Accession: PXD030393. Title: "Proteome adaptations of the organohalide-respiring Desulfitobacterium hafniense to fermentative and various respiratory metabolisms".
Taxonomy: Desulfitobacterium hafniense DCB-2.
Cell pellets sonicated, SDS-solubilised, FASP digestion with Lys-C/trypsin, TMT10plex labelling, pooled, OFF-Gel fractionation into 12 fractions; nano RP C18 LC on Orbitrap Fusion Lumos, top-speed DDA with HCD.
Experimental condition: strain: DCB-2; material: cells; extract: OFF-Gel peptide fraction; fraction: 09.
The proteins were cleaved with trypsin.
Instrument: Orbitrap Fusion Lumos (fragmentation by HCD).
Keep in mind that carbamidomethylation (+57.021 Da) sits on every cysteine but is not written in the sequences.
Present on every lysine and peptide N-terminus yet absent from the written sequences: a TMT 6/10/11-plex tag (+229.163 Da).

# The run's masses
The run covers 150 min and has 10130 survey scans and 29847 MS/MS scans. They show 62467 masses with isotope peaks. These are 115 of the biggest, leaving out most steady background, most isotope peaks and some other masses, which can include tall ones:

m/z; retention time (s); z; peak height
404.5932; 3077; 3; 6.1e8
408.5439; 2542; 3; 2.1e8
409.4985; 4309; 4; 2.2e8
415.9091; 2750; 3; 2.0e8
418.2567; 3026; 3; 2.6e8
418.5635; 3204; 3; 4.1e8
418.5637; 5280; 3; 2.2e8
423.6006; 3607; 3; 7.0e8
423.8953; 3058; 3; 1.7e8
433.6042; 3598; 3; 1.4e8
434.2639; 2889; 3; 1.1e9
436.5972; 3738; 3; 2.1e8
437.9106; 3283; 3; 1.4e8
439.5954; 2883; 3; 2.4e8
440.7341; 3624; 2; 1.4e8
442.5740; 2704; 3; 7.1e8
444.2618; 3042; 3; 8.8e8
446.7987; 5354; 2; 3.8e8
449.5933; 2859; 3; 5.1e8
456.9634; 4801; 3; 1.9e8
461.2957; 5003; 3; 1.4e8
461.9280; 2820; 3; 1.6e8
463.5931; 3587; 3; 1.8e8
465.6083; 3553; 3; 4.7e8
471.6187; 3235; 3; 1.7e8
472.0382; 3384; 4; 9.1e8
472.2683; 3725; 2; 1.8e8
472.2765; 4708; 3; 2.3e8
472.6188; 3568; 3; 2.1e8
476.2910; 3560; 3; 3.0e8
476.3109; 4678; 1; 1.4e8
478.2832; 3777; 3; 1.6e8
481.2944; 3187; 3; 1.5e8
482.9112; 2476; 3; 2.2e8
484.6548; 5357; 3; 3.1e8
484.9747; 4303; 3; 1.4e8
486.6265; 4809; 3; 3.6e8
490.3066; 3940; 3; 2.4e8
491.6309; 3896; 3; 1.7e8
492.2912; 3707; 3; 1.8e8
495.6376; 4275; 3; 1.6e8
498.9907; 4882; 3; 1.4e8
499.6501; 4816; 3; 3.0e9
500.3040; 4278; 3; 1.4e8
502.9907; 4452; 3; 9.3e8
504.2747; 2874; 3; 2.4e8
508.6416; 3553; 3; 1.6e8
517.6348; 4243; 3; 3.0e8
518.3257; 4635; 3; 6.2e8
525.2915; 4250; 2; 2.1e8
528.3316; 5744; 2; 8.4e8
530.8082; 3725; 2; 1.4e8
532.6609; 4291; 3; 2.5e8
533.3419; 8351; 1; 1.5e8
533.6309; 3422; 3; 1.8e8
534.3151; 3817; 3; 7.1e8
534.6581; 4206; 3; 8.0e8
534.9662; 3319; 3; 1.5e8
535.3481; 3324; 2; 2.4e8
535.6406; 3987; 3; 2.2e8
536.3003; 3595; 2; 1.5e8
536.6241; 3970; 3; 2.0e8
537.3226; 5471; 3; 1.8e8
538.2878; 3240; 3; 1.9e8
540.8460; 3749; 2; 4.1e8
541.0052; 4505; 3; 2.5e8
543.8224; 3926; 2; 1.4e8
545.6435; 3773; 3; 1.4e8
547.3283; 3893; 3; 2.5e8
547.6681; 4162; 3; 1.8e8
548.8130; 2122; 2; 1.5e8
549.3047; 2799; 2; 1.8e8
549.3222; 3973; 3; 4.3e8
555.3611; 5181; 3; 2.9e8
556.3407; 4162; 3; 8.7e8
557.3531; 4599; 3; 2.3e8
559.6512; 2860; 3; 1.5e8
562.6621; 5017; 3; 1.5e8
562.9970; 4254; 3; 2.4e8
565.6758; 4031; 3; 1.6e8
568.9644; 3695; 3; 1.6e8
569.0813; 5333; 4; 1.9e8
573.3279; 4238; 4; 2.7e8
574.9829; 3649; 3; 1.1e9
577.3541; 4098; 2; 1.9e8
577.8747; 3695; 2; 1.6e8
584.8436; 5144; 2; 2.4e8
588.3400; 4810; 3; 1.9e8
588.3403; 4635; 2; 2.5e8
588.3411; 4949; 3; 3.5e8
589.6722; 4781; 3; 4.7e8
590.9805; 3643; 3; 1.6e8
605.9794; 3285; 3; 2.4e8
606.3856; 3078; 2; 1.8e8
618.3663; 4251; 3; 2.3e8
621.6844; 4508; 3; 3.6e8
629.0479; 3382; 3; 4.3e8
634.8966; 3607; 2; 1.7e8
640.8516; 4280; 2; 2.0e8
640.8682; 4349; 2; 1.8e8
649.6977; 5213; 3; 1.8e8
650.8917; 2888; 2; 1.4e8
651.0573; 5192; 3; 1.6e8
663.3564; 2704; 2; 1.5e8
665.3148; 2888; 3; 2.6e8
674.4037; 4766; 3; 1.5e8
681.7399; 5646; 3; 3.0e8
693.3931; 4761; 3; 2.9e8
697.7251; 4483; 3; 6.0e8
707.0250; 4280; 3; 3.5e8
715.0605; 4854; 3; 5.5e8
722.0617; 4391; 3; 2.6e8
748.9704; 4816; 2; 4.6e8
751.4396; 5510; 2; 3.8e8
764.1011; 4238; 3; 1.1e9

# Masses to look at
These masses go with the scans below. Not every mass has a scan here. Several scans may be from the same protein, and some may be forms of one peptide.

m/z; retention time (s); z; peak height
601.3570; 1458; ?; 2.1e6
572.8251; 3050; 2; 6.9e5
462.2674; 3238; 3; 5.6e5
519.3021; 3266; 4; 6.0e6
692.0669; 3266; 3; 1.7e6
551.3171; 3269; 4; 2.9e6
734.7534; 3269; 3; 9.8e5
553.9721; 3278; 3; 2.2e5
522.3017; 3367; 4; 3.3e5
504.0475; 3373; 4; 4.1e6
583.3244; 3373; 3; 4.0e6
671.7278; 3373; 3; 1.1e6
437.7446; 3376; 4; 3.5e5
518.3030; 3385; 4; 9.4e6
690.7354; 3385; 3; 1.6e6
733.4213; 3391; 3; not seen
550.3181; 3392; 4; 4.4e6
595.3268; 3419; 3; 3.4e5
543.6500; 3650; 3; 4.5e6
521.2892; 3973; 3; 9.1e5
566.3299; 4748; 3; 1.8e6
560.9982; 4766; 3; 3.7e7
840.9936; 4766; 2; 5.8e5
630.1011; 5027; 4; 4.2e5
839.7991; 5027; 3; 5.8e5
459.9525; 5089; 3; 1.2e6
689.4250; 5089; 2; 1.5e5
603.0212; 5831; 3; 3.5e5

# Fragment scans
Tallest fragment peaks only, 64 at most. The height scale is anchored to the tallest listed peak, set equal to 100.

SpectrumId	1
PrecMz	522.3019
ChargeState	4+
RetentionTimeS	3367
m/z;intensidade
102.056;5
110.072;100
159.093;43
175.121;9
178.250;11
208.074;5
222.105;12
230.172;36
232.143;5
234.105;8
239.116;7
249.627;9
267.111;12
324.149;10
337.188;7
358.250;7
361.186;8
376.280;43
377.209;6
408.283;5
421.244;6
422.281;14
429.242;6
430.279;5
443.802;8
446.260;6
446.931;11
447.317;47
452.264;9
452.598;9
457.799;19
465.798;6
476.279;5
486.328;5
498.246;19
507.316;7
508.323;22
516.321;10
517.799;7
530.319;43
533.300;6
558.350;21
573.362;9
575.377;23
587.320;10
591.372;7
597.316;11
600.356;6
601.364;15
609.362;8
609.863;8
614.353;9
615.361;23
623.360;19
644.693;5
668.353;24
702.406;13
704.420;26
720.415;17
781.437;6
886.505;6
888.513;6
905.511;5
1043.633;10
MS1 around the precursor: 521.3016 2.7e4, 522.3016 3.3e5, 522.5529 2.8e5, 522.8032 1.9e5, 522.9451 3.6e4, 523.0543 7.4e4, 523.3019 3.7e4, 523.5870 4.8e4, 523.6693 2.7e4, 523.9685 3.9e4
Top hit: GKAQAEW[+15.9949]HEQAK
Posterior probability: 0.45
Not ruled out: GKAQAEWH[+15.9949]EQAK (prob. 0.25)
Positional isomers that this scan does not fully resolve.
Protein: Major membrane immunogen, membrane-anchored lipoprotein (Dhaf_1503, B8FP30), if the peptide is right
Peak identities under the best match: imm E (102.056) | imm H (110.072) | imm W (159.093) | whole tag (230.172) | internal-HE-CO (239.116) | internal-HE (267.111) | b3²⁺ (358.250) | y1 (376.280) | y5²⁺ (421.244) | b4²⁺ (422.281) | y2 (447.317) | b5²⁺ (457.799) | precursor-H2O⁴⁺ (517.799) | y3-NH3 (558.350) | y3 (575.377) | b7-H2O²⁺ (614.353) | b7²⁺ (623.360) | y4 (704.420) | b6 (1043.633)

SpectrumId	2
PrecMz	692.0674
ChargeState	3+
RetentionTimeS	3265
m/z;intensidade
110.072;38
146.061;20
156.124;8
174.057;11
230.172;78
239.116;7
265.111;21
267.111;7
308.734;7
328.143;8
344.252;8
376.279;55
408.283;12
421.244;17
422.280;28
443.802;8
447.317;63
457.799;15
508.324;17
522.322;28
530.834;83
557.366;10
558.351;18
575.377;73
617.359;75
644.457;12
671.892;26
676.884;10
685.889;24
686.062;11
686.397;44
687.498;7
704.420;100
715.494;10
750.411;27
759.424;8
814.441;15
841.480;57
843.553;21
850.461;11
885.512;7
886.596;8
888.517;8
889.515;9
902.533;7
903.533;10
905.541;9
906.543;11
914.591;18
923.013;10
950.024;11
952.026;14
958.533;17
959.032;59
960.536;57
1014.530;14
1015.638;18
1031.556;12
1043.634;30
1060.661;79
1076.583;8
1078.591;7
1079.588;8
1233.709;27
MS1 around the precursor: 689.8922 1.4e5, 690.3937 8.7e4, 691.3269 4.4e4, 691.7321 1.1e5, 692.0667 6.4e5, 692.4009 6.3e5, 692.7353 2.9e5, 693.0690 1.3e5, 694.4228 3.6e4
Top hit: GKAQAEW[+3.9949]HEQAK
Posterior probability: 0.90
Protein: Major membrane immunogen, membrane-anchored lipoprotein (Dhaf_1503, B8FP30)
Peak identities: imm H (110.072) | whole tag (230.172) | internal-HE-CO (239.116) | internal-HE (267.111) | internal-W[+3.9949]H (328.143) | y1 (376.279) | y5²⁺ (421.244) | b4²⁺ (422.280) | y2 (447.317) | b5²⁺ (457.799) | b6²⁺ (522.322) | y3-H2O (557.366) | y3-NH3 (558.351) | y3 (575.377) | b7²⁺ (617.359) | b2 (644.457) | b8-H2O²⁺ (676.884) | b8²⁺ (685.889) | precursor-H2O³⁺ (686.062) | precursor-NH3³⁺ (686.397) | a3 (687.498) | y4 (704.420) | b3 (715.494) | b9²⁺ (750.411) | b10²⁺ (814.441) | y5 (841.480) | b4 (843.553) | a5 (886.596) | b5 (914.591) | y6-NH3 (1014.530) | a6 (1015.638) | y6 (1031.556) | b6 (1043.634) | b7 (1233.709)

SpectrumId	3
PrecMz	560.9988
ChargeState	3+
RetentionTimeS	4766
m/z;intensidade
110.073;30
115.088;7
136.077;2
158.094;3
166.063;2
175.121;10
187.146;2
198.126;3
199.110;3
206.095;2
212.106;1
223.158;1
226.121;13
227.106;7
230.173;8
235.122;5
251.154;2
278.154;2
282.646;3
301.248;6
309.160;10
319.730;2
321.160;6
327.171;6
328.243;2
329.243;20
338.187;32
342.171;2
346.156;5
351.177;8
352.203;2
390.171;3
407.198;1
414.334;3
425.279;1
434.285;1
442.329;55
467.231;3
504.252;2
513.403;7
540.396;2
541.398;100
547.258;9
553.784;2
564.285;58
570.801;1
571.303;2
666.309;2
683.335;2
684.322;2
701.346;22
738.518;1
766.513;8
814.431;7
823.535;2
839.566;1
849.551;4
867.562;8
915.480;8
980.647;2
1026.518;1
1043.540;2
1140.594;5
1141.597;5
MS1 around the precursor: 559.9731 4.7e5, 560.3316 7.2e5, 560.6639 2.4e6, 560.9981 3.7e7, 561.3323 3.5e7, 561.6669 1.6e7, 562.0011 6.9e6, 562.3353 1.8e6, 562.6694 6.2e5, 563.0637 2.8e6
Top hit: VLVPQTIHPEYR
Posterior probability: 0.99
Protein: Probable glycine dehydrogenase (decarboxylating) subunit 1 (gcvPA, B8FT31)
Peak identities: imm H (110.073) | imm Y (136.077) | y1-NH3 (158.094) | y1 (175.121) | internal-PQ-CO (198.126) | internal-PE-CO (199.110) | internal-IH-CO (223.158) | internal-PQ (226.121) | internal-PE (227.106) | whole tag (230.173) | internal-HP (235.122) | internal-IH (251.154) | y4²⁺ (282.646) | a1 (301.248) | internal-PQT-H2O (309.160) | y2-NH3 (321.160) | internal-PQT (327.171) | b1 (329.243) | y2 (338.187) | y5-H2O²⁺ (342.171) | y5²⁺ (351.177) | internal-TIH (352.203) | internal-PEY (390.171) | a2 (414.334) | b2 (442.329) | y3 (467.231) | a3 (513.403) | b3 (541.398) | y4-NH3 (547.258) | y4 (564.285) | y9²⁺ (570.801) | y9²⁺ M+1 (571.303) | y5-H2O (683.335) | y5-NH3 (684.322) | y5 (701.346) | a5 (738.518) | b5 (766.513) | y6 (814.431) | a6 (839.566) | b6-H2O (849.551) | b6 (867.562) | y7 (915.480) | b7 (980.647) | y8-NH3 (1026.518) | y8 (1043.540) | y9 (1140.594) | y9 M+1 (1141.597)

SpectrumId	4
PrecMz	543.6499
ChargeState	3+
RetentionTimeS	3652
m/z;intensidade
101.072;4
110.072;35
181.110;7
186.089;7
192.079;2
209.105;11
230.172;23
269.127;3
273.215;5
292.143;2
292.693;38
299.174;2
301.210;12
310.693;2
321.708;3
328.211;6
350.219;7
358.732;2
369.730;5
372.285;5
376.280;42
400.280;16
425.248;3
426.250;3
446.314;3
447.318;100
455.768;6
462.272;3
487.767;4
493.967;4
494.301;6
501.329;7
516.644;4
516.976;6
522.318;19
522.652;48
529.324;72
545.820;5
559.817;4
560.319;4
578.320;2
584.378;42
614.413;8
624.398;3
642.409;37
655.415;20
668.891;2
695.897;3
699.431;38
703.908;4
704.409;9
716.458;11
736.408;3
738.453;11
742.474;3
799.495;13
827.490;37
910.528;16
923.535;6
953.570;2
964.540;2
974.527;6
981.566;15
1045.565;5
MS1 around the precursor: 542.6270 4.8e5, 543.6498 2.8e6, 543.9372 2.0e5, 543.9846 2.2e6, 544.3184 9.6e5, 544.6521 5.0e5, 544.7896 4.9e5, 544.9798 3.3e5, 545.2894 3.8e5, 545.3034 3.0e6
Top hit: AVEIGQM[+15.9949]AHAK
Posterior probability: 0.99
Protein: Probable glycine dehydrogenase (decarboxylating) subunit 1 (gcvPA, B8FT31)
Peak identities: imm Q (101.072) | imm H (110.072) | internal-AH-CO (181.110) | internal-GQ (186.089) | internal-AH (209.105) | whole tag (230.172) | a1 (273.215) | y3²⁺ (292.693) | internal-IGQ (299.174) | b1 (301.210) | y4²⁺ (328.211) | a2 (372.285) | y1 (376.280) | b2 (400.280) | y2 (447.318) | a3 (501.329) | precursor-CH4SO³⁺ (522.318) | b3 (529.324) | y3 (584.378) | a4 (614.413) | b4-H2O (624.398) | b4 (642.409) | y4 (655.415) | b5 (699.431) | y5-CH4SO (738.453) | a6 (799.495) | b6 (827.490) | b7-CH4SO (910.528) | y7-CH4SO (923.535) | b7 (974.527) | b8-CH4SO (981.566) | b8 (1045.565)

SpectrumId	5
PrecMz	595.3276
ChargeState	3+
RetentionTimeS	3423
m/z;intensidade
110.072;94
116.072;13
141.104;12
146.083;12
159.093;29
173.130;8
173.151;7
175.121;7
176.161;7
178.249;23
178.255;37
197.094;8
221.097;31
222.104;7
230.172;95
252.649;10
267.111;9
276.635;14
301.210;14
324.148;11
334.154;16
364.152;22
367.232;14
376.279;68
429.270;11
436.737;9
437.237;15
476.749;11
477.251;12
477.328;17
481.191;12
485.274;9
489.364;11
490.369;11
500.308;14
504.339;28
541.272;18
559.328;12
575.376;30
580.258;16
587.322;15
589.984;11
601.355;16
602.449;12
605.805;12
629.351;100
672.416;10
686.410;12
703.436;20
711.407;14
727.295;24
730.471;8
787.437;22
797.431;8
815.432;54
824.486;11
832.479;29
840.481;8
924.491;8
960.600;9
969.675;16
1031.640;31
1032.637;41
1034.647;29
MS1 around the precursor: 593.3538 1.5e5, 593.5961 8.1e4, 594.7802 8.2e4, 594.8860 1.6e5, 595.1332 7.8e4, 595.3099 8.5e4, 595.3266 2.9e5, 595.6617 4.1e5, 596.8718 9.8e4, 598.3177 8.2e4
Top hit: AQAEWHEQAQK
Posterior probability: 0.99
Protein: Major membrane immunogen, membrane-anchored lipoprotein (Dhaf_1503, B8FP30)
Peak identities: imm H (110.072) | imm W (159.093) | whole tag (230.172) | internal-HE (267.111) | b1 (301.210) | internal-WH (324.148) | y1 (376.279) | b2 (429.270) | b6²⁺ (476.749) | b6²⁺ M+1 (477.251) | y6²⁺ (485.274) | b3 (500.308) | y2 (504.339) | b7²⁺ (541.272) | y3 (575.376) | a4 (601.355) | b4 (629.351) | y4-NH3 (686.410) | y4 (703.436) | a5 (787.437) | b5 (815.432) | y5 (832.479)

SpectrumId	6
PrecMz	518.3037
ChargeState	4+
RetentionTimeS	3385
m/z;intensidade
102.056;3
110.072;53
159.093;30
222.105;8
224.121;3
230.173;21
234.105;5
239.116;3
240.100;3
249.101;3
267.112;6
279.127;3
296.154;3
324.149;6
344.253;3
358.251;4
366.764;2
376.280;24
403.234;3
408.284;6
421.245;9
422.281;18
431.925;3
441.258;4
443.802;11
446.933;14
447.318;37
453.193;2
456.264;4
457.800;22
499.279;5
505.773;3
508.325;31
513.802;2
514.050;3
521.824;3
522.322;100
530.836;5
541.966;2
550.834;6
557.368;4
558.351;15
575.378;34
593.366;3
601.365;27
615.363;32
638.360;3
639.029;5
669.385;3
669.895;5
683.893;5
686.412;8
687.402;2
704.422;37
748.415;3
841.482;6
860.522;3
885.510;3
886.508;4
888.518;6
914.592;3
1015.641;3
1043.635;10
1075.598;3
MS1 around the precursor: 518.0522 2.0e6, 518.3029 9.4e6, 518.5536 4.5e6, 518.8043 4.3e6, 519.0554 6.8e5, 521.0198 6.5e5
Against scan 2, the neutral mass is about 3.99 Da lighter. Shared peaks include scan 2's b6, b6²⁺, y1, y2, y3, y4, y5 and y5²⁺. Shifted by that mass, divided by the ion's charge: that scan's b7²⁺ to 615.363, b8²⁺ to 683.893, b9²⁺ to 748.415.
Top hit: GKAQAEWHEQAK
Posterior probability: 0.99
Protein: Major membrane immunogen, membrane-anchored lipoprotein (Dhaf_1503, B8FP30)
Peak identities: imm E (102.056) | imm H (110.072) | imm W (159.093) | whole tag (230.173) | internal-HE-CO (239.116) | internal-HE-H2O (249.101) | internal-HE (267.112) | internal-WH-CO (296.154) | internal-WH (324.149) | b3²⁺ (358.251) | y1 (376.280) | y5²⁺ (421.245) | b4²⁺ (422.281) | y2 (447.318) | internal-EWH (453.193) | b8³⁺ (456.264) | b5²⁺ (457.800) | b9³⁺ (499.279) | y6-NH3²⁺ (505.773) | precursor-H2O⁴⁺ (513.802) | precursor-NH3⁴⁺ (514.050) | b6²⁺ (522.322) | b10³⁺ (541.966) | y3-H2O (557.368) | y3-NH3 (558.351) | y3 (575.378) | b7²⁺ (615.363) | b8²⁺ (683.893) | y4-H2O (686.412) | y4-NH3 (687.402) | y4 (704.422) | b9²⁺ (748.415) | y5 (841.482) | b5 (914.592) | a6 (1015.641) | b6 (1043.635)

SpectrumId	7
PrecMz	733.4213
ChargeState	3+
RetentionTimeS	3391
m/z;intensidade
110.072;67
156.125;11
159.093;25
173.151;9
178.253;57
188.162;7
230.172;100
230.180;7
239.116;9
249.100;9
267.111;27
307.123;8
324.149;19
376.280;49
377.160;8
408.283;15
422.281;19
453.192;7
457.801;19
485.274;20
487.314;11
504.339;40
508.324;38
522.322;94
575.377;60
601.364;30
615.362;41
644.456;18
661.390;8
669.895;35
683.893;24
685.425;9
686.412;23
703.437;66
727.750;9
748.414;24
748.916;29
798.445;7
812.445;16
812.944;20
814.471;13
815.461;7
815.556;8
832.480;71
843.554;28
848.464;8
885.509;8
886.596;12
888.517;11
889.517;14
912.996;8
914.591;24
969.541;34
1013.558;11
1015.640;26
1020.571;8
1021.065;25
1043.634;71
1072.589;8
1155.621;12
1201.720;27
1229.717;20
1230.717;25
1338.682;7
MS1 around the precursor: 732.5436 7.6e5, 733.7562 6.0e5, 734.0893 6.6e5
Compared with scan 5, this peptide measures about 414.28 Da heavier. Recurring here: scan 5's y1, y2, y3, y4, y5 and y6²⁺. Moved by the same mass, divided by the ion's charge: scan 5's b2 to 843.554 (b4 here), b3 to 914.591 (b5 here), b4 to 1043.634 (b6 here), b5 to 1229.717 (b7 here), b6²⁺ to 683.893 (b8²⁺ here).
Top hit: GKAQAEWHEQAQK
Posterior probability: 0.99
Protein: Major membrane immunogen, membrane-anchored lipoprotein (Dhaf_1503, B8FP30)
Peak identities: imm H (110.072) | imm W (159.093) | whole tag (230.172) | internal-HE-CO (239.116) | internal-HE-H2O (249.100) | internal-HE (267.111) | internal-WH (324.149) | y1 (376.280) | b4²⁺ (422.281) | internal-EWH (453.192) | b5²⁺ (457.801) | y6²⁺ (485.274) | y2-NH3 (487.314) | y2 (504.339) | b6²⁺ (522.322) | y3 (575.377) | b7²⁺ (615.362) | b2 (644.456) | b8²⁺ (683.893) | y4-H2O (685.425) | y4-NH3 (686.412) | y4 (703.437) | precursor-NH3³⁺ (727.750) | b9²⁺ (748.414) | b9²⁺ M+1 (748.916) | b10²⁺ (812.445) | b10²⁺ M+1 (812.944) | y5-H2O (814.471) | y5-NH3 (815.461) | a4 (815.556) | y5 (832.480) | b4 (843.554) | a5 (886.596) | b5 (914.591) | y6 (969.541) | a6 (1015.640) | b6 (1043.634) | y7 (1155.621) | a7 (1201.720) | b7 (1229.717) | b7 M+1 (1230.717) | y9-NH3 (1338.682)

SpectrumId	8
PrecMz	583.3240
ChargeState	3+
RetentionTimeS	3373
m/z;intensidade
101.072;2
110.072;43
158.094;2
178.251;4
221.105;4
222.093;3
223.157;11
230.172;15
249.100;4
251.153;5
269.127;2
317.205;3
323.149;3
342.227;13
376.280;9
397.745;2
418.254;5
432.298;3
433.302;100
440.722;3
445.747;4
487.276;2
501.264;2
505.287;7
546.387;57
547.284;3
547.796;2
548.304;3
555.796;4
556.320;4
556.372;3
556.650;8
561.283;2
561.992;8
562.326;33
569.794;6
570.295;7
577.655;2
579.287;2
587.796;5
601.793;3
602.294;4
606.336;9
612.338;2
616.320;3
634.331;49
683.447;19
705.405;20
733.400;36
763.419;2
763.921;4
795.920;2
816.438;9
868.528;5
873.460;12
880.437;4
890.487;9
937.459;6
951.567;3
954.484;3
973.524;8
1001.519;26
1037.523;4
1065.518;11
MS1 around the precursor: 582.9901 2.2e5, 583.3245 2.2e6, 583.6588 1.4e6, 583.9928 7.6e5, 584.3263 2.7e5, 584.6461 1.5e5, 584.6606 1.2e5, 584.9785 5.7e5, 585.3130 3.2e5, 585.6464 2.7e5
Top hit: STSEVM[+15.9949]GQHIGK
Posterior probability: 0.99
Protein: UPF0340 protein Dhaf_4827 (Dhaf_4827, B8FZ70)
Peak identities: imm Q (101.072) | imm H (110.072) | internal-HI-CO (223.157) | whole tag (230.172) | internal-HI (251.153) | b1 (317.205) | internal-GQH (323.149) | y4²⁺ (342.227) | y1 (376.280) | y5-NH3²⁺ (397.745) | b2 (418.254) | y2 (433.302) | b3-H2O (487.276) | b3 (505.287) | y3 (546.387) | precursor-CH4SO³⁺ (561.992) | precursor-NH3³⁺ (577.655) | b9²⁺ (601.793) | b9²⁺ M+1 (602.294) | a4 (606.336) | b4-H2O (616.320) | b4 (634.331) | y4 (683.447) | a5 (705.405) | b5 (733.400) | b6-CH4SO (816.438) | y6 (868.528) | b7-CH4SO (873.460) | b6 (880.437) | b7 (937.459) | y7-CH4SO (951.567) | b8-CH4SO (1001.519) | a8 (1037.523) | b8 (1065.518)

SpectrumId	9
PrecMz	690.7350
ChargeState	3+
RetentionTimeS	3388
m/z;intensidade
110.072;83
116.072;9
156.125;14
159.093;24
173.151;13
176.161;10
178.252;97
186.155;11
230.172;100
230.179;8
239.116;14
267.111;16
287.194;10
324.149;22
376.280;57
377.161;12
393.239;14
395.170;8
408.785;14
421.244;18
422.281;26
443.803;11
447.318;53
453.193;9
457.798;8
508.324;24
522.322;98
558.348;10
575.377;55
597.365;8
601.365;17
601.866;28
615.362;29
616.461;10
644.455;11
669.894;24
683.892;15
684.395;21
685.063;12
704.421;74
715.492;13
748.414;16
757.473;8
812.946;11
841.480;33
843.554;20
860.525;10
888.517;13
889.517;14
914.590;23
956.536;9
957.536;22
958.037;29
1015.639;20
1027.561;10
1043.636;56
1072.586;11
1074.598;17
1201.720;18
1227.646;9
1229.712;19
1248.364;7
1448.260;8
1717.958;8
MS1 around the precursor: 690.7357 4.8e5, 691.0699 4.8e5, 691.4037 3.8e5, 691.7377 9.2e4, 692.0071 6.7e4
The same neutral mass as scan 6, at another charge and at about the same time. Recurring here: that scan's b8²⁺, b9²⁺, y1, y2, y3, y4, y5 and y5²⁺.
Top hit: GKAQAEWHEQAK
Posterior probability: 0.99
Protein: Major membrane immunogen, membrane-anchored lipoprotein (Dhaf_1503, B8FP30)
Peak identities: imm H (110.072) | imm W (159.093) | whole tag (230.172) | internal-HE-CO (239.116) | internal-HE (267.111) | b1 (287.194) | internal-WH (324.149) | y1 (376.280) | internal-HEQ-H2O (377.161) | internal-HEQ (395.170) | y5²⁺ (421.244) | b4²⁺ (422.281) | y2 (447.318) | internal-EWH (453.193) | b5²⁺ (457.798) | b6²⁺ (522.322) | y3-NH3 (558.348) | y3 (575.377) | b7²⁺ (615.362) | a2 (616.461) | b2 (644.455) | b8²⁺ (683.892) | b8²⁺ M+1 (684.395) | precursor-NH3³⁺ (685.063) | y4 (704.421) | b3 (715.492) | b9²⁺ (748.414) | y5 (841.480) | b4 (843.554) | b5 (914.590) | a6 (1015.639) | y6 (1027.561) | b6 (1043.636) | a7 (1201.720) | y8 (1227.646) | b7 (1229.712)

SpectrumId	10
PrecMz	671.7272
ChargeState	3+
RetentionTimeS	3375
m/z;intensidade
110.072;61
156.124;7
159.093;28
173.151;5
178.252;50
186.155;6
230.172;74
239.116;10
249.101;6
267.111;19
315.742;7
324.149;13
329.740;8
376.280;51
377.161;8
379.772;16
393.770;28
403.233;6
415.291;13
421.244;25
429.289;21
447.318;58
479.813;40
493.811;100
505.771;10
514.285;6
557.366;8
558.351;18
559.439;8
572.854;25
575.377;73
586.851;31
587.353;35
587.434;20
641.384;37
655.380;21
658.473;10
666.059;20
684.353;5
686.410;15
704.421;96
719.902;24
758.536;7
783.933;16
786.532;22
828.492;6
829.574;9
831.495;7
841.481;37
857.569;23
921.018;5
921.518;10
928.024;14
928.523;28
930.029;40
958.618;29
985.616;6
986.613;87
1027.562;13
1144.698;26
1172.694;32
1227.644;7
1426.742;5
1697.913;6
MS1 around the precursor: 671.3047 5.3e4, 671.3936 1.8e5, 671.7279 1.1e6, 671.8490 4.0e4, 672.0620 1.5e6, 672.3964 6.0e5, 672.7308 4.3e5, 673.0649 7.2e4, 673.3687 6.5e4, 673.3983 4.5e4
Relative to scan 9, this peptide measures about 57.02 Da lighter. Shared peaks include scan 9's y1, y2, y3, y4, y5, y5²⁺, y6 and y8. Shifted by that mass, divided by the ion's charge: that scan's b2 to 587.434 (b1 here), b3 to 658.473 (b2 here), b4 to 786.532 (b3 here), b4²⁺ to 393.770 (b3²⁺ here), b5 to 857.569 (b4 here).
Top hit: KAQAEWHEQAK
Posterior probability: 0.99
Protein: Major membrane immunogen, membrane-anchored lipoprotein (Dhaf_1503, B8FP30)
Peak identities: imm H (110.072) | imm W (159.093) | whole tag (230.172) | internal-HE-CO (239.116) | internal-HE-H2O (249.101) | internal-HE (267.111) | internal-WH (324.149) | b2²⁺ (329.740) | y1 (376.280) | b3²⁺ (393.770) | y5²⁺ (421.244) | b4²⁺ (429.289) | y2 (447.318) | b5²⁺ (493.811) | y6-NH3²⁺ (505.771) | y6²⁺ (514.285) | y3-H2O (557.366) | y3-NH3 (558.351) | a1 (559.439) | y3 (575.377) | b6²⁺ (586.851) | b6²⁺ M+1 (587.353) | b1 (587.434) | b7²⁺ (655.380) | b2 (658.473) | precursor-NH3³⁺ (666.059) | y4-H2O (686.410) | y4 (704.421) | b8²⁺ (719.902) | a3 (758.536) | b9²⁺ (783.933) | b3 (786.532) | a4 (829.574) | y5 (841.481) | b4 (857.569) | a5 (958.618) | b5 (986.613) | y6 (1027.562) | a6 (1144.698) | b6 (1172.694) | y8 (1227.644) | y10 (1426.742)

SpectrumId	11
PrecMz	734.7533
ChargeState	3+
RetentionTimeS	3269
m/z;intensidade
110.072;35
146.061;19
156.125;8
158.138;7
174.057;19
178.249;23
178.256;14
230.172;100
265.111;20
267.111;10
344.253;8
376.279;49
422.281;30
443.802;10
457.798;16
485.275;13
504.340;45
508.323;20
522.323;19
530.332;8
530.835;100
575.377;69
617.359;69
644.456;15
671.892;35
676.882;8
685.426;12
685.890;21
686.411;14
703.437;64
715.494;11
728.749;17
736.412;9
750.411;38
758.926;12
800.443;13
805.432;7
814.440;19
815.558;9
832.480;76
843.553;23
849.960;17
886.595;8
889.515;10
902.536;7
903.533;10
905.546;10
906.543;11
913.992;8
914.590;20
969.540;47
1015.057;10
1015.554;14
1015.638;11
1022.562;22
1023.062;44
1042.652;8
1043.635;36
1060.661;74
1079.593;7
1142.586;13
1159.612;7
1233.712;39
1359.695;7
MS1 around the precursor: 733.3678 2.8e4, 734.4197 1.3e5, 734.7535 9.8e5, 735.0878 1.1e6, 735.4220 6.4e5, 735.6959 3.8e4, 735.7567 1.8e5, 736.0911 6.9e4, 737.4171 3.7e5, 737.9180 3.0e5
Relative to scan 7, this peptide measures about 4.00 Da heavier. Recurring here: that scan's b6²⁺, y1, y2, y3, y4, y5, y6 and y6²⁺. Moved by the same mass, divided by the ion's charge: scan 7's b7 to 1233.712, b7²⁺ to 617.359, b8²⁺ to 685.890, b9²⁺ to 750.411, b10²⁺ to 814.440.
Top hit: GKAQAEW[+3.9949]HEQAQK
Posterior probability: 0.90
Protein: Major membrane immunogen, membrane-anchored lipoprotein (Dhaf_1503, B8FP30)
Peak identities: imm H (110.072) | whole tag (230.172) | internal-HE (267.111) | y1 (376.279) | b4²⁺ (422.281) | b5²⁺ (457.798) | y6²⁺ (485.275) | y2 (504.340) | b6²⁺ (522.323) | y3 (575.377) | b7²⁺ (617.359) | b2 (644.456) | b8-H2O²⁺ (676.882) | y4-H2O (685.426) | b8²⁺ (685.890) | y4-NH3 (686.411) | y4 (703.437) | b3 (715.494) | precursor-H2O³⁺ (728.749) | b9²⁺ (750.411) | b10-H2O²⁺ (805.432) | b10²⁺ (814.440) | a4 (815.558) | y5 (832.480) | b4 (843.553) | b11²⁺ (849.960) | a5 (886.595) | b12²⁺ (913.992) | b5 (914.590) | y6 (969.540) | a6 (1015.638) | b6 (1043.635) | y7-NH3 (1142.586) | y7 (1159.612) | b7 (1233.712) | y9 (1359.695)

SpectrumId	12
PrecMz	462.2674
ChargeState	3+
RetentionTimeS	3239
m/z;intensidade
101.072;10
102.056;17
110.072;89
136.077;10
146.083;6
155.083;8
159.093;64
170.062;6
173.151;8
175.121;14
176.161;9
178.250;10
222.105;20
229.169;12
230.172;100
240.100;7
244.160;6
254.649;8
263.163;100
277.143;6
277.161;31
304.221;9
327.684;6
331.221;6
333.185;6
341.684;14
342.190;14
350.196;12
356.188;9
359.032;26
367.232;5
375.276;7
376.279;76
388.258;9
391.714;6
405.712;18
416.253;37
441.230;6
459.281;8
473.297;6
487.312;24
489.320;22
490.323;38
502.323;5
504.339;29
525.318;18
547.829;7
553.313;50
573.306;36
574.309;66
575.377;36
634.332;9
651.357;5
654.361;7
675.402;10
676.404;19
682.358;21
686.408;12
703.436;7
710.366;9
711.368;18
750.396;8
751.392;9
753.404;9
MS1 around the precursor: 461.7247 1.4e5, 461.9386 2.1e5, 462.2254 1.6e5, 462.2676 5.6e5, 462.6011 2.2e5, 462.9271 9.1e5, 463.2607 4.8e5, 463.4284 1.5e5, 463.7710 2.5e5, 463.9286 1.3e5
Relative to scan 5, the neutral mass is about 399.18 Da lighter. The peaks in common include that scan's y1, y2, y3 and y4. Moved by the same mass, divided by the ion's charge: that scan's b5 to 416.253 (b1 here), b6²⁺ to 277.161 (b2²⁺ here), b7²⁺ to 341.684 (b3²⁺ here).
Top hit: WHEQAQK
Posterior probability: 0.99
Protein: Major membrane immunogen, membrane-anchored lipoprotein (Dhaf_1503, B8FP30)
Peak identities: imm Q (101.072) | imm E (102.056) | imm H (110.072) | imm W (159.093) | whole tag (230.172) | y2-NH3²⁺ (244.160) | b2²⁺ (277.161) | b3²⁺ (341.684) | y1 (376.279) | a1 (388.258) | b4²⁺ (405.712) | b1 (416.253) | b5²⁺ (441.230) | y2-NH3 (487.312) | y2 (504.339) | a2 (525.318) | b2 (553.313) | y3 (575.377) | a3 (654.361) | b3 (682.358) | y4-NH3 (686.408) | y4 (703.436)

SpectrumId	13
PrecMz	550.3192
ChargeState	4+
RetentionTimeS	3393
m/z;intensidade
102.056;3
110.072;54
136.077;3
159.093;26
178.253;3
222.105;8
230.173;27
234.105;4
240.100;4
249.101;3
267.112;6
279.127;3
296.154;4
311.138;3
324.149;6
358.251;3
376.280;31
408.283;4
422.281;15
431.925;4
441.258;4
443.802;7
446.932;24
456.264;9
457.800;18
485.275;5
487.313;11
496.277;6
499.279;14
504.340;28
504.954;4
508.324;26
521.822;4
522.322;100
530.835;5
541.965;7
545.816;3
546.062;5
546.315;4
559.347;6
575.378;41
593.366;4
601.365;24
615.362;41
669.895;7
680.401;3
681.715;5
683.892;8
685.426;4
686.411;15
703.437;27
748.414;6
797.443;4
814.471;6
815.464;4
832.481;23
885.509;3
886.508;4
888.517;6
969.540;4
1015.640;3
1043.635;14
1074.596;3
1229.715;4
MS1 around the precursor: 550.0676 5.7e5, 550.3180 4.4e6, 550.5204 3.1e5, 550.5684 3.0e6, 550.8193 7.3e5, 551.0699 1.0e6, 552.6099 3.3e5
Same neutral mass as scan 7, at another charge and at about the same time. Recurring here: scan 7's b9²⁺, y1, y2, y3, y4, y5, y6 and y6²⁺.
Top hit: GKAQAEWHEQAQK
Posterior probability: 0.99
Protein: Major membrane immunogen, membrane-anchored lipoprotein (Dhaf_1503, B8FP30)
Peak identities: imm E (102.056) | imm H (110.072) | imm W (159.093) | whole tag (230.173) | internal-HE-H2O (249.101) | internal-HE (267.112) | internal-WH-CO (296.154) | internal-WH (324.149) | b3²⁺ (358.251) | y1 (376.280) | b4²⁺ (422.281) | b8³⁺ (456.264) | b5²⁺ (457.800) | y6²⁺ (485.275) | y2-NH3 (487.313) | b9³⁺ (499.279) | y2 (504.340) | b6²⁺ (522.322) | b10³⁺ (541.965) | precursor-H2O⁴⁺ (545.816) | precursor-NH3⁴⁺ (546.062) | precursor-NH3⁴⁺ M+1 (546.315) | y3 (575.378) | b7²⁺ (615.362) | b8²⁺ (683.892) | y4-H2O (685.426) | y4-NH3 (686.411) | y4 (703.437) | b9²⁺ (748.414) | y5-H2O (814.471) | y5 (832.481) | y6 (969.540) | a6 (1015.640) | b6 (1043.635) | b7 (1229.715)

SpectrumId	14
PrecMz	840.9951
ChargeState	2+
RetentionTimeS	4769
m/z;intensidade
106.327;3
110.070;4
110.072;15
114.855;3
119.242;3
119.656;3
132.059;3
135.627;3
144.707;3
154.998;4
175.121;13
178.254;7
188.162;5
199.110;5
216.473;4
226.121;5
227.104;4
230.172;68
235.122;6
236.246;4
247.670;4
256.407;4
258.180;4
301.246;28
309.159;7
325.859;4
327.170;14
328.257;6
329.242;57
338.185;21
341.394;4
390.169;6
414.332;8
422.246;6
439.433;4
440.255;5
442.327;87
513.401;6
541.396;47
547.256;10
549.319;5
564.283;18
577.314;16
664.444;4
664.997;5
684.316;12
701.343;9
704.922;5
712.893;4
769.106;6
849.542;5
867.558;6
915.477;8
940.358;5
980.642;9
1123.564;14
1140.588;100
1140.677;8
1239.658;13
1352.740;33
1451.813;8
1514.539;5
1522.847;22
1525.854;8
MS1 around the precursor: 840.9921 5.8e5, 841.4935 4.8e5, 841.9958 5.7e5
Same neutral mass as scan 3, in a different charge state and at about the same time. Recurring here: that scan's b6, b7, y1, y2, y4, y5, y7 and y9.
Top hit: VLVPQTIHPEYR
Posterior probability: 0.99
Protein: Probable glycine dehydrogenase (decarboxylating) subunit 1 (gcvPA, B8FT31)
Peak identities: imm H (110.072) | y1 (175.121) | internal-PE-CO (199.110) | internal-PQ (226.121) | internal-PE (227.104) | whole tag (230.172) | internal-HP (235.122) | a1 (301.246) | internal-PQT-H2O (309.159) | internal-PQT (327.170) | b1 (329.242) | y2 (338.185) | internal-PEY (390.169) | a2 (414.332) | internal-PQTI (440.255) | b2 (442.327) | a3 (513.401) | b3 (541.396) | y4-NH3 (547.256) | y4 (564.283) | internal-PQTIH (577.314) | y5-NH3 (684.316) | y5 (701.343) | b6-H2O (849.542) | b6 (867.558) | y7 (915.477) | b7 (980.642) | y9-NH3 (1123.564) | y9 (1140.588) | y10 (1239.658) | y11 (1352.740)

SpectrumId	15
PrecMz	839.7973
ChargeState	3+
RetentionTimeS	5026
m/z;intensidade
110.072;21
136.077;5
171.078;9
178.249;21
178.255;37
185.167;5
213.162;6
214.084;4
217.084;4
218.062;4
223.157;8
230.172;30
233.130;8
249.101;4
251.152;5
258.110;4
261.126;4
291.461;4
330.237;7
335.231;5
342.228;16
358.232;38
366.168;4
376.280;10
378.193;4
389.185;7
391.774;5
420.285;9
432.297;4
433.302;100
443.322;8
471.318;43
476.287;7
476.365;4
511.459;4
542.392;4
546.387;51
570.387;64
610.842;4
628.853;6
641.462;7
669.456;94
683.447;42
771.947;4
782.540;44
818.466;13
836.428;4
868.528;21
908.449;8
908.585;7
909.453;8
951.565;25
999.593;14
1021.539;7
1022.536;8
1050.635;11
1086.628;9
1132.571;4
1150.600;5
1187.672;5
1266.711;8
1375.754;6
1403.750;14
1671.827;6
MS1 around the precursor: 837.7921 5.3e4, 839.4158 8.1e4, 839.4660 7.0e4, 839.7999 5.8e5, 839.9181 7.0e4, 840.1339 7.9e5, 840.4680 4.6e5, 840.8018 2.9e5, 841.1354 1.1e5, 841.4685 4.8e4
Compared with scan 8, the neutral mass is about 769.42 Da heavier. The peaks in common include that scan's y1, y2, y3, y4, y4²⁺ and y6. Shifted by that mass: scan 8's b1 to 1086.628 (b8 here), b2 to 1187.672 (b9 here), b4 to 1403.750 (b11 here).
Top hit: QIVVLGCSTSEVM[+15.9949]GQHIGK
Posterior probability: 0.99
Protein: UPF0340 protein Dhaf_4827 (Dhaf_4827, B8FZ70)
Peak identities: imm H (110.072) | internal-IV-CO (185.167) | internal-IV (213.162) | internal-SE (217.084) | internal-GC (218.062) | internal-HI-CO (223.157) | whole tag (230.172) | internal-HI (251.152) | a1 (330.237) | y4²⁺ (342.228) | b1 (358.232) | y1 (376.280) | y2 (433.302) | a2 (443.322) | b2 (471.318) | a3 (542.392) | y3 (546.387) | b3 (570.387) | a4 (641.462) | b4 (669.456) | y4 (683.447) | b5 (782.540) | precursor-CH4SO³⁺ (818.466) | y6 (868.528) | y7-CH4SO (951.565) | b7 (999.593) | y8-CH4SO (1050.635) | b8 (1086.628) | b9 (1187.672) | y10-CH4SO (1266.711) | a11 (1375.754) | b11 (1403.750)

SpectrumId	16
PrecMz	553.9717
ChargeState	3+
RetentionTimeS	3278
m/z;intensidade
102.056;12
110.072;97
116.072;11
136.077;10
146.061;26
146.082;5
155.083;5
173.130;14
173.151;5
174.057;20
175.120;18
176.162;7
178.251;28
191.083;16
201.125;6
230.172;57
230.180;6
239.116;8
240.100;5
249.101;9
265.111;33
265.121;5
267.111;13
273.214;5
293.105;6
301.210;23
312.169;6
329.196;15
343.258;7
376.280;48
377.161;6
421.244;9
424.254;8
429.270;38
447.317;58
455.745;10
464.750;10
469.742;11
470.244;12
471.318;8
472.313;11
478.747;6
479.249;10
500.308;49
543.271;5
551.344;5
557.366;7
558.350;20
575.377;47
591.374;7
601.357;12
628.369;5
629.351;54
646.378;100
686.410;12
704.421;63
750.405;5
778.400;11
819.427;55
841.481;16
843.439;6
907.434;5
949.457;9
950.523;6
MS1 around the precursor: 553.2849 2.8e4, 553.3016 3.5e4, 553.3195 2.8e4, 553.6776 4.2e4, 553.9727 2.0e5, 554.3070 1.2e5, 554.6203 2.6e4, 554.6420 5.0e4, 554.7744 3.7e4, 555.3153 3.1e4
Compared with scan 2, the neutral mass is about 414.29 Da lighter. Shared peaks include that scan's y1, y2, y3, y4, y5 and y5²⁺. Shifted by that mass: that scan's b3 to 301.210 (b1 here), b4 to 429.270 (b2 here), b5 to 500.308 (b3 here), b6 to 629.351 (b4 here), b7 to 819.427 (b5 here).
Top hit: AQAEW[+3.9949]HEQAK
Posterior probability: 0.90
Protein: Major membrane immunogen, membrane-anchored lipoprotein (Dhaf_1503, B8FP30)
Peak identities: imm E (102.056) | imm H (110.072) | whole tag (230.172) | internal-HE-CO (239.116) | internal-HE-H2O (249.101) | internal-HE (267.111) | a1 (273.214) | b1 (301.210) | y1 (376.280) | y5²⁺ (421.244) | b2 (429.270) | y2 (447.317) | b6-H2O²⁺ (469.742) | b6-H2O²⁺ M+1 (470.244) | a3 (472.313) | b6²⁺ (478.747) | b3 (500.308) | b7²⁺ (543.271) | y3-H2O (557.366) | y3-NH3 (558.350) | y3 (575.377) | a4 (601.357) | b4 (629.351) | y4-H2O (686.410) | y4 (704.421) | b5 (819.427) | y5 (841.481)

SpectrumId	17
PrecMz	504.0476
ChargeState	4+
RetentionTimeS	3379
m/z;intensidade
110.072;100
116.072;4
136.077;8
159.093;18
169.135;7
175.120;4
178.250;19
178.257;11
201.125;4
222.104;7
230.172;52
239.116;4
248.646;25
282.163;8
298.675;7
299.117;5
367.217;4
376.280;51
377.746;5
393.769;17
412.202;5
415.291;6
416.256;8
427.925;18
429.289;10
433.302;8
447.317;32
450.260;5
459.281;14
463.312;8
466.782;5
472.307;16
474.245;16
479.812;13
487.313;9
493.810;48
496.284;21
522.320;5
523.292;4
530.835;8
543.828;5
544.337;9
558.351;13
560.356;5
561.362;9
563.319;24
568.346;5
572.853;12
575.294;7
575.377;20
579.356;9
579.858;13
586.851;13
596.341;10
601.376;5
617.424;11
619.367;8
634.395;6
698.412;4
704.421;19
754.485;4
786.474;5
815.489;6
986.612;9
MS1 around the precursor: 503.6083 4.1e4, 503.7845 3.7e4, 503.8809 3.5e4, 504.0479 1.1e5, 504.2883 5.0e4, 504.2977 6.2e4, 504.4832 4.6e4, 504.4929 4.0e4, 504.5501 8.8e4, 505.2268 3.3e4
The same neutral mass as scan 10, in a different charge state and at about the same time. Recurring here: scan 10's b4²⁺, b5, b5²⁺, b6²⁺, y1, y2, y3 and y4.
Top hit: KAQAEWHEQAK
Posterior probability: 0.99
Protein: Major membrane immunogen, membrane-anchored lipoprotein (Dhaf_1503, B8FP30)
Peak identities: imm H (110.072) | imm W (159.093) | whole tag (230.172) | y1 (376.280) | b3²⁺ (393.769) | b4²⁺ (429.289) | y2 (447.317) | b5²⁺ (493.810) | y3-NH3 (558.351) | y3 (575.377) | b6²⁺ (586.851) | y4 (704.421) | b5 (986.612)

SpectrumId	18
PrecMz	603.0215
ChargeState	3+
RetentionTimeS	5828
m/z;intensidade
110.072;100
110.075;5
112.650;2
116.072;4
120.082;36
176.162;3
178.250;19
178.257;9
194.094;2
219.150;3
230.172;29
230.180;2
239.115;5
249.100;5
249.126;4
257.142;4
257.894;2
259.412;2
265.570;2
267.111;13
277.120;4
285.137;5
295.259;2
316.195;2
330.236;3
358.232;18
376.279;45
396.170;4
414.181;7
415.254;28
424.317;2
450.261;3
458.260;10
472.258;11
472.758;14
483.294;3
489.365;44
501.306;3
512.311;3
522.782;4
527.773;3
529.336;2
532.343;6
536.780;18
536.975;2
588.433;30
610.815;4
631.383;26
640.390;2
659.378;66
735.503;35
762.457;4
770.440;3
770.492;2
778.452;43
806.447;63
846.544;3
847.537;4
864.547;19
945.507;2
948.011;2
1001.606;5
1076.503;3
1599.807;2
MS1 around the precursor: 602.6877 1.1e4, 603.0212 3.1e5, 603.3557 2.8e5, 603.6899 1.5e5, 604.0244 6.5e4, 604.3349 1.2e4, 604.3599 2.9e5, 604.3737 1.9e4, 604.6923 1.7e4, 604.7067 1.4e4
Top hit: QGPFFHEFVIK
Posterior probability: 0.99
Protein: Probable glycine dehydrogenase (decarboxylating) subunit 1 (gcvPA, B8FT31)
Peak identities: imm H (110.072) | imm F (120.082) | whole tag (230.172) | internal-HE-CO (239.115) | internal-HE-H2O (249.100) | internal-EF-CO (249.126) | internal-FH-CO (257.142) | internal-HE (267.111) | internal-EF (277.120) | internal-FH (285.137) | a1 (330.236) | b1 (358.232) | y1 (376.279) | internal-FHE-H2O (396.170) | internal-FHE (414.181) | b2 (415.254) | b6²⁺ (472.258) | y2 (489.365) | y6²⁺ (501.306) | b3 (512.311) | b7-H2O²⁺ (527.773) | b7²⁺ (536.780) | y3 (588.433) | a4 (631.383) | b4 (659.378) | y4 (735.503) | a5 (778.452) | b5 (806.447) | y5-H2O (846.544) | y5 (864.547) | y6 (1001.606)

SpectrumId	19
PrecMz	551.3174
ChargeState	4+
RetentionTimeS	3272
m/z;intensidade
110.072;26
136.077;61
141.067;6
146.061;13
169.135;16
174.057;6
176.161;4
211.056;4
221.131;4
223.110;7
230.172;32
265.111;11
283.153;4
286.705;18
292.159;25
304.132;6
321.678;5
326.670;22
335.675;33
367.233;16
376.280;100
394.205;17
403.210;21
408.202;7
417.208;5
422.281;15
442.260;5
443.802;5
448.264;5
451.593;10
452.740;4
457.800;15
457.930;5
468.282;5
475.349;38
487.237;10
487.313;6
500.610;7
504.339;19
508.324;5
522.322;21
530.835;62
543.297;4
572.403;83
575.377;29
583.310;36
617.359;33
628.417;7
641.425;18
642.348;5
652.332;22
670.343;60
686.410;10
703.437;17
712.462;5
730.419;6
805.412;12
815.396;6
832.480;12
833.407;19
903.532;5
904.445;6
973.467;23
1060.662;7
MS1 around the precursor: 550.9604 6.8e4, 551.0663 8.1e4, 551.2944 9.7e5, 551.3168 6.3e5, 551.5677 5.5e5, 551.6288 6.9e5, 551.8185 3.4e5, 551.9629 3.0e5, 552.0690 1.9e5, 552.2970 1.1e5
The same neutral mass as scan 11, at another charge and at about the same time. Shared peaks include that scan's b5²⁺, b6²⁺, b7²⁺, y1, y2, y3, y4 and y5.
Top hit: GKAQAEW[+3.9949]HEQAQK
Posterior probability: 0.90
Protein: Major membrane immunogen, membrane-anchored lipoprotein (Dhaf_1503, B8FP30)
Peak identities: imm H (110.072) | whole tag (230.172) | y1 (376.280) | b4²⁺ (422.281) | b5²⁺ (457.800) | y2-NH3 (487.313) | b9³⁺ (500.610) | y2 (504.339) | b6²⁺ (522.322) | b10³⁺ (543.297) | y3 (575.377) | b7²⁺ (617.359) | y4-NH3 (686.410) | y4 (703.437) | y5 (832.480)

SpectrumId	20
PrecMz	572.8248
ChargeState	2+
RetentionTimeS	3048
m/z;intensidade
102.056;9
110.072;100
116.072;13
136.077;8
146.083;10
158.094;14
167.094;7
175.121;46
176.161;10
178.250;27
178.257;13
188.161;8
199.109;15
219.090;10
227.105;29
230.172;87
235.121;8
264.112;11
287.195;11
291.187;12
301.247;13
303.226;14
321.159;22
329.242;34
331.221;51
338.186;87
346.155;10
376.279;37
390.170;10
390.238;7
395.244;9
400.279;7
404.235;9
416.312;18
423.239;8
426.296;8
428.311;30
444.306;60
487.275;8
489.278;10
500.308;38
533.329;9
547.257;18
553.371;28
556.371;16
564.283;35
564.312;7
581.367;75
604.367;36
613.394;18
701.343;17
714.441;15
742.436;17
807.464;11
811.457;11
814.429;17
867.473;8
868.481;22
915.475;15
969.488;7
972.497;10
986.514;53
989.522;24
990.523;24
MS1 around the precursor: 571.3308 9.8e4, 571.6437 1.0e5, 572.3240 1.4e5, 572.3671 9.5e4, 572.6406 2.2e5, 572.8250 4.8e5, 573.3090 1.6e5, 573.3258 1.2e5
Relative to scan 3, the neutral mass is about 536.34 Da lighter. The peaks in common include scan 3's y1, y2, y4, y5 and y6. Shifted by that mass: scan 3's b6 to 331.221 (b1 here), b7 to 444.306 (b2 here).
Top hit: TIHPEYR
Posterior probability: 0.95
Protein: Probable glycine dehydrogenase (decarboxylating) subunit 1 (gcvPA, B8FT31)
Peak identities: imm E (102.056) | imm H (110.072) | imm Y (136.077) | y1-NH3 (158.094) | y1 (175.121) | internal-PE-CO (199.109) | internal-PE (227.105) | whole tag (230.172) | internal-HP (235.121) | a1 (303.226) | y2-NH3 (321.159) | b1 (331.221) | y2 (338.186) | internal-PEY (390.170) | b5²⁺ (404.235) | a2 (416.312) | b2-H2O (426.296) | b2 (444.306) | y4-NH3 (547.257) | a3 (553.371) | y4 (564.283) | precursor-NH3²⁺ (564.312) | b3 (581.367) | y5 (701.343) | b5 (807.464) | y6 (814.429)

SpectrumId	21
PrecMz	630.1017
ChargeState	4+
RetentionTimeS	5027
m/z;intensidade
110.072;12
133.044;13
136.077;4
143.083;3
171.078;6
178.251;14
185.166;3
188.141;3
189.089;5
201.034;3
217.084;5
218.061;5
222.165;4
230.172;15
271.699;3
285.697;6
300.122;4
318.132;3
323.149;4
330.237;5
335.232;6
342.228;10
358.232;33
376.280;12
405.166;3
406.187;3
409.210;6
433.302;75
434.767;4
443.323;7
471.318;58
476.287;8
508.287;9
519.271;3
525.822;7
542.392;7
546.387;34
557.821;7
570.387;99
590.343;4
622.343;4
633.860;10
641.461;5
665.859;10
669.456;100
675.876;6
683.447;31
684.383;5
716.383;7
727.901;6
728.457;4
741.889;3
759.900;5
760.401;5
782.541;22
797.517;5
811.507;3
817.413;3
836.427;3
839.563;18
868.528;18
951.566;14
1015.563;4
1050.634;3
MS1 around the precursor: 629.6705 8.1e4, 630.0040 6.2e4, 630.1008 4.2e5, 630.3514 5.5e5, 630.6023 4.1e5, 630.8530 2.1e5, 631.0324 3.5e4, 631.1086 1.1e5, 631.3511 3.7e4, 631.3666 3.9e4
The same neutral mass as scan 15, in a different charge state and at about the same time. Recurring here: scan 15's b4, b5, y1, y2, y3, y4, y4²⁺ and y6.
Top hit: QIVVLGCSTSEVM[+15.9949]GQHIGK
Posterior probability: 0.99
Protein: UPF0340 protein Dhaf_4827 (Dhaf_4827, B8FZ70)
Peak identities: imm H (110.072) | imm C(cam) (133.044) | internal-ST-H2O (171.078) | internal-ST (189.089) | internal-SE (217.084) | internal-GC (218.061) | whole tag (230.172) | internal-TSE-H2O (300.122) | internal-TSE (318.132) | internal-GQH (323.149) | a1 (330.237) | y4²⁺ (342.228) | b1 (358.232) | y1 (376.280) | internal-STSE (405.166) | y2 (433.302) | y6²⁺ (434.767) | a2 (443.323) | b2 (471.318) | y7-CH4SO²⁺ (476.287) | y7²⁺ (508.287) | y8-CH4SO²⁺ (525.822) | a3 (542.392) | y3 (546.387) | y8²⁺ (557.821) | b3 (570.387) | y9-CH4SO²⁺ (590.343) | y9²⁺ (622.343) | y10-CH4SO²⁺ (633.860) | a4 (641.461) | y10²⁺ (665.859) | b4 (669.456) | y4 (683.447) | y11-CH4SO²⁺ (684.383) | y11²⁺ (716.383) | y12-CH4SO²⁺ (727.901) | y12²⁺ (759.900) | y12²⁺ M+1 (760.401) | b5 (782.541) | y5 (811.507) | b6 (839.563) | y6 (868.528) | y7-CH4SO (951.566) | y7 (1015.563) | y8-CH4SO (1050.634)

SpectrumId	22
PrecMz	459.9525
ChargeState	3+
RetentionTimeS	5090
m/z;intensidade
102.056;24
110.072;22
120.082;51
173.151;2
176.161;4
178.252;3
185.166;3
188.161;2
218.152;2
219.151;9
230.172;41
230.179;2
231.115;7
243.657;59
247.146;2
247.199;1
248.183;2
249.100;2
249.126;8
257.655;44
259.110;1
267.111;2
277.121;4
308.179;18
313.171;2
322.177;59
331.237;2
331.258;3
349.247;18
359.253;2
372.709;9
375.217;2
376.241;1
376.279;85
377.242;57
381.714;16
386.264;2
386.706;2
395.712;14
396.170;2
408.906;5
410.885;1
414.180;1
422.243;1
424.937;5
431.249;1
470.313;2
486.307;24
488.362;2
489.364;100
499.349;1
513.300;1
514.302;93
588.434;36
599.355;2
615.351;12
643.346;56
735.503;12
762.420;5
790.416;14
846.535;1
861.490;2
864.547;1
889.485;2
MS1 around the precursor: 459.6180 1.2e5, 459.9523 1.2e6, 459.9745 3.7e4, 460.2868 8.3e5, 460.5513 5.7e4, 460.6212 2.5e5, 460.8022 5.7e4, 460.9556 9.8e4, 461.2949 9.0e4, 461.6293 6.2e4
Against scan 18, the neutral mass is about 429.21 Da lighter. Shared peaks include scan 18's y1, y2, y3, y4 and y5. Moved by the same mass, divided by the ion's charge: scan 18's b5 to 377.242 (b1 here), b6²⁺ to 257.655 (b2²⁺ here), b7²⁺ to 322.177 (b3²⁺ here).
Top hit: FHEFVIK
Posterior probability: 0.99
Protein: Probable glycine dehydrogenase (decarboxylating) subunit 1 (gcvPA, B8FT31)
Peak identities: imm E (102.056) | imm H (110.072) | imm F (120.082) | internal-FV-CO (219.151) | whole tag (230.172) | internal-FV (247.146) | internal-HE-H2O (249.100) | internal-EF-CO (249.126) | b2²⁺ (257.655) | internal-EF-H2O (259.110) | internal-HE (267.111) | internal-EF (277.121) | b3-H2O²⁺ (313.171) | b3²⁺ (322.177) | a1 (349.247) | y1-NH3 (359.253) | y1 (376.279) | b1 (377.242) | b4-H2O²⁺ (386.706) | b4²⁺ (395.712) | internal-HEF-H2O (396.170) | internal-HEF (414.180) | a2 (486.307) | y2 (489.364) | b2 (514.302) | y3 (588.434) | a3 (615.351) | b3 (643.346) | y4 (735.503) | a4 (762.420) | b4 (790.416) | y5-H2O (846.535) | a5 (861.490) | y5 (864.547) | b5 (889.485)

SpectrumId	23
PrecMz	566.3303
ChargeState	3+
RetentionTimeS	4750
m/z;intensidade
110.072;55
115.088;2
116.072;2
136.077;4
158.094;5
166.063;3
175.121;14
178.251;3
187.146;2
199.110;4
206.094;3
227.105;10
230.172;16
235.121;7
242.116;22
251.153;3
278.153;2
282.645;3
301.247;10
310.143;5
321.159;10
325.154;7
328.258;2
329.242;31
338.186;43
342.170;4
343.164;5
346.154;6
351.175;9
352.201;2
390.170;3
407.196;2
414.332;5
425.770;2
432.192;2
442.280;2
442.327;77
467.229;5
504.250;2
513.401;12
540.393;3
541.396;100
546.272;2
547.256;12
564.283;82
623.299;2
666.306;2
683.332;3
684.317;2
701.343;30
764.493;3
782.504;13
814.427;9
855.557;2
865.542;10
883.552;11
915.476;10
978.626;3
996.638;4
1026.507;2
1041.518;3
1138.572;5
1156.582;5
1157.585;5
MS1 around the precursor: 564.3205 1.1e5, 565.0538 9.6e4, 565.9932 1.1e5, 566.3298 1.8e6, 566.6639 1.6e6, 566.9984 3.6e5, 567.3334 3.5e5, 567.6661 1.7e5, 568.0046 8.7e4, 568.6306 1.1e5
Compared with scan 14, the neutral mass is about 15.99 Da heavier. The peaks in common include scan 14's b1, b2, b3, y1, y2, y4, y5 and y7. Shifted by that mass: scan 14's b6 to 883.552, b7 to 996.638, y9 to 1156.582.
Top hit: VLVP[+15.9949]QTIHPEYR
Posterior probability: 0.75
Protein: Probable glycine dehydrogenase (decarboxylating) subunit 1 (gcvPA, B8FT31), if the peptide is right
Peak identities: imm H (110.072) | imm Y (136.077) | y1-NH3 (158.094) | y1 (175.121) | internal-PE-CO (199.110) | internal-PE (227.105) | whole tag (230.172) | internal-HP (235.121) | internal-P[+15.9949]Q (242.116) | internal-IH (251.153) | y4²⁺ (282.645) | a1 (301.247) | y2-NH3 (321.159) | internal-P[+15.9949]QT-H2O (325.154) | b1 (329.242) | y2 (338.186) | y5-H2O²⁺ (342.170) | internal-P[+15.9949]QT (343.164) | y5²⁺ (351.175) | internal-TIH (352.201) | internal-PEY (390.170) | a2 (414.332) | b2 (442.327) | y3 (467.229) | a3 (513.401) | b3 (541.396) | y4-H2O (546.272) | y4-NH3 (547.256) | y4 (564.283) | y5-H2O (683.332) | y5-NH3 (684.317) | y5 (701.343) | b5-H2O (764.493) | b5 (782.504) | y6 (814.427) | a6 (855.557) | b6-H2O (865.542) | b6 (883.552) | y7 (915.476) | b7-H2O (978.626) | b7 (996.638) | y8-NH3 (1026.507) | y9-H2O (1138.572) | y9 (1156.582) | y9 M+1 (1157.585)

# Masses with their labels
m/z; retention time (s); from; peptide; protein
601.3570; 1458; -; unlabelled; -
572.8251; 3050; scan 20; TIHPEYR; gcvPA
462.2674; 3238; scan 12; WHEQAQK; Major membrane immunogen, membrane-anchored lipoprotein (B8FP30)
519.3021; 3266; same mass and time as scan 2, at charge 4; GKAQAEW[+3.9949]HEQAK; Major membrane immunogen, membrane-anchored lipoprotein (B8FP30)
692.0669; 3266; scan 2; GKAQAEW[+3.9949]HEQAK; Major membrane immunogen, membrane-anchored lipoprotein (B8FP30)
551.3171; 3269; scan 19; GKAQAEW[+3.9949]HEQAQK; Major membrane immunogen, membrane-anchored lipoprotein (B8FP30)
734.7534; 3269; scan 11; GKAQAEW[+3.9949]HEQAQK; Major membrane immunogen, membrane-anchored lipoprotein (B8FP30)
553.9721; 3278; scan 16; AQAEW[+3.9949]HEQAK; Major membrane immunogen, membrane-anchored lipoprotein (B8FP30)
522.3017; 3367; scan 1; GKAQAEW[+15.9949]HEQAK (only a guess); Major membrane immunogen, membrane-anchored lipoprotein (B8FP30), if the peptide is right
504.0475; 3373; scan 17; KAQAEWHEQAK; Major membrane immunogen, membrane-anchored lipoprotein (B8FP30)
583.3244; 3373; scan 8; STSEVM[+15.9949]GQHIGK; UPF0340 protein Dhaf_4827 (B8FZ70)
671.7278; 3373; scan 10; KAQAEWHEQAK; Major membrane immunogen, membrane-anchored lipoprotein (B8FP30)
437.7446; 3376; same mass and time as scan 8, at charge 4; STSEVM[+15.9949]GQHIGK; UPF0340 protein Dhaf_4827 (B8FZ70)
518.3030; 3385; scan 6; GKAQAEWHEQAK; Major membrane immunogen, membrane-anchored lipoprotein (B8FP30)
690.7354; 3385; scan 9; GKAQAEWHEQAK; Major membrane immunogen, membrane-anchored lipoprotein (B8FP30)
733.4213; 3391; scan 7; GKAQAEWHEQAQK; Major membrane immunogen, membrane-anchored lipoprotein (B8FP30)
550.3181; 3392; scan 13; GKAQAEWHEQAQK; Major membrane immunogen, membrane-anchored lipoprotein (B8FP30)
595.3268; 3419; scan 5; AQAEWHEQAQK; Major membrane immunogen, membrane-anchored lipoprotein (B8FP30)
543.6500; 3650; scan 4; AVEIGQM[+15.9949]AHAK; gcvPA
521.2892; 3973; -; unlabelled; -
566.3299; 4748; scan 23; VLVP[+15.9949]QTIHPEYR (uncertain); gcvPA, if the peptide is right
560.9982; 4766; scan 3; VLVPQTIHPEYR; gcvPA
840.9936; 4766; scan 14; VLVPQTIHPEYR; gcvPA
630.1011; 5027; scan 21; QIVVLGCSTSEVM[+15.9949]GQHIGK; UPF0340 protein Dhaf_4827 (B8FZ70)
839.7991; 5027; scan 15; QIVVLGCSTSEVM[+15.9949]GQHIGK; UPF0340 protein Dhaf_4827 (B8FZ70)
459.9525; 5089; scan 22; FHEFVIK; gcvPA
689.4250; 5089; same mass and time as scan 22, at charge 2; FHEFVIK; gcvPA
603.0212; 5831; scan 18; QGPFFHEFVIK; gcvPA

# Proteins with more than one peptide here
- Scans 2, 5, 6, 7, 9, 10, 11, 12, 13, 16, 17 and 19: 6 peptides of Major membrane immunogen, membrane-anchored lipoprotein (Dhaf_1503, B8FP30). These scans cover residues 103-115 and 230-241 of its 415 residues. Scan 1 may belong here too.
- Scans 3, 4, 14, 18, 20 and 22: 5 peptides of Probable glycine dehydrogenase (decarboxylating) subunit 1 (gcvPA, B8FT31). These scans cover residues 156-167, 221-231 and 378-388 of its 446 residues. Scan 23 may belong here too.
- Scans 8, 15 and 21: 2 peptides of UPF0340 protein Dhaf_4827 (Dhaf_4827, B8FZ70). These scans cover residues 27-45 of its 182 residues.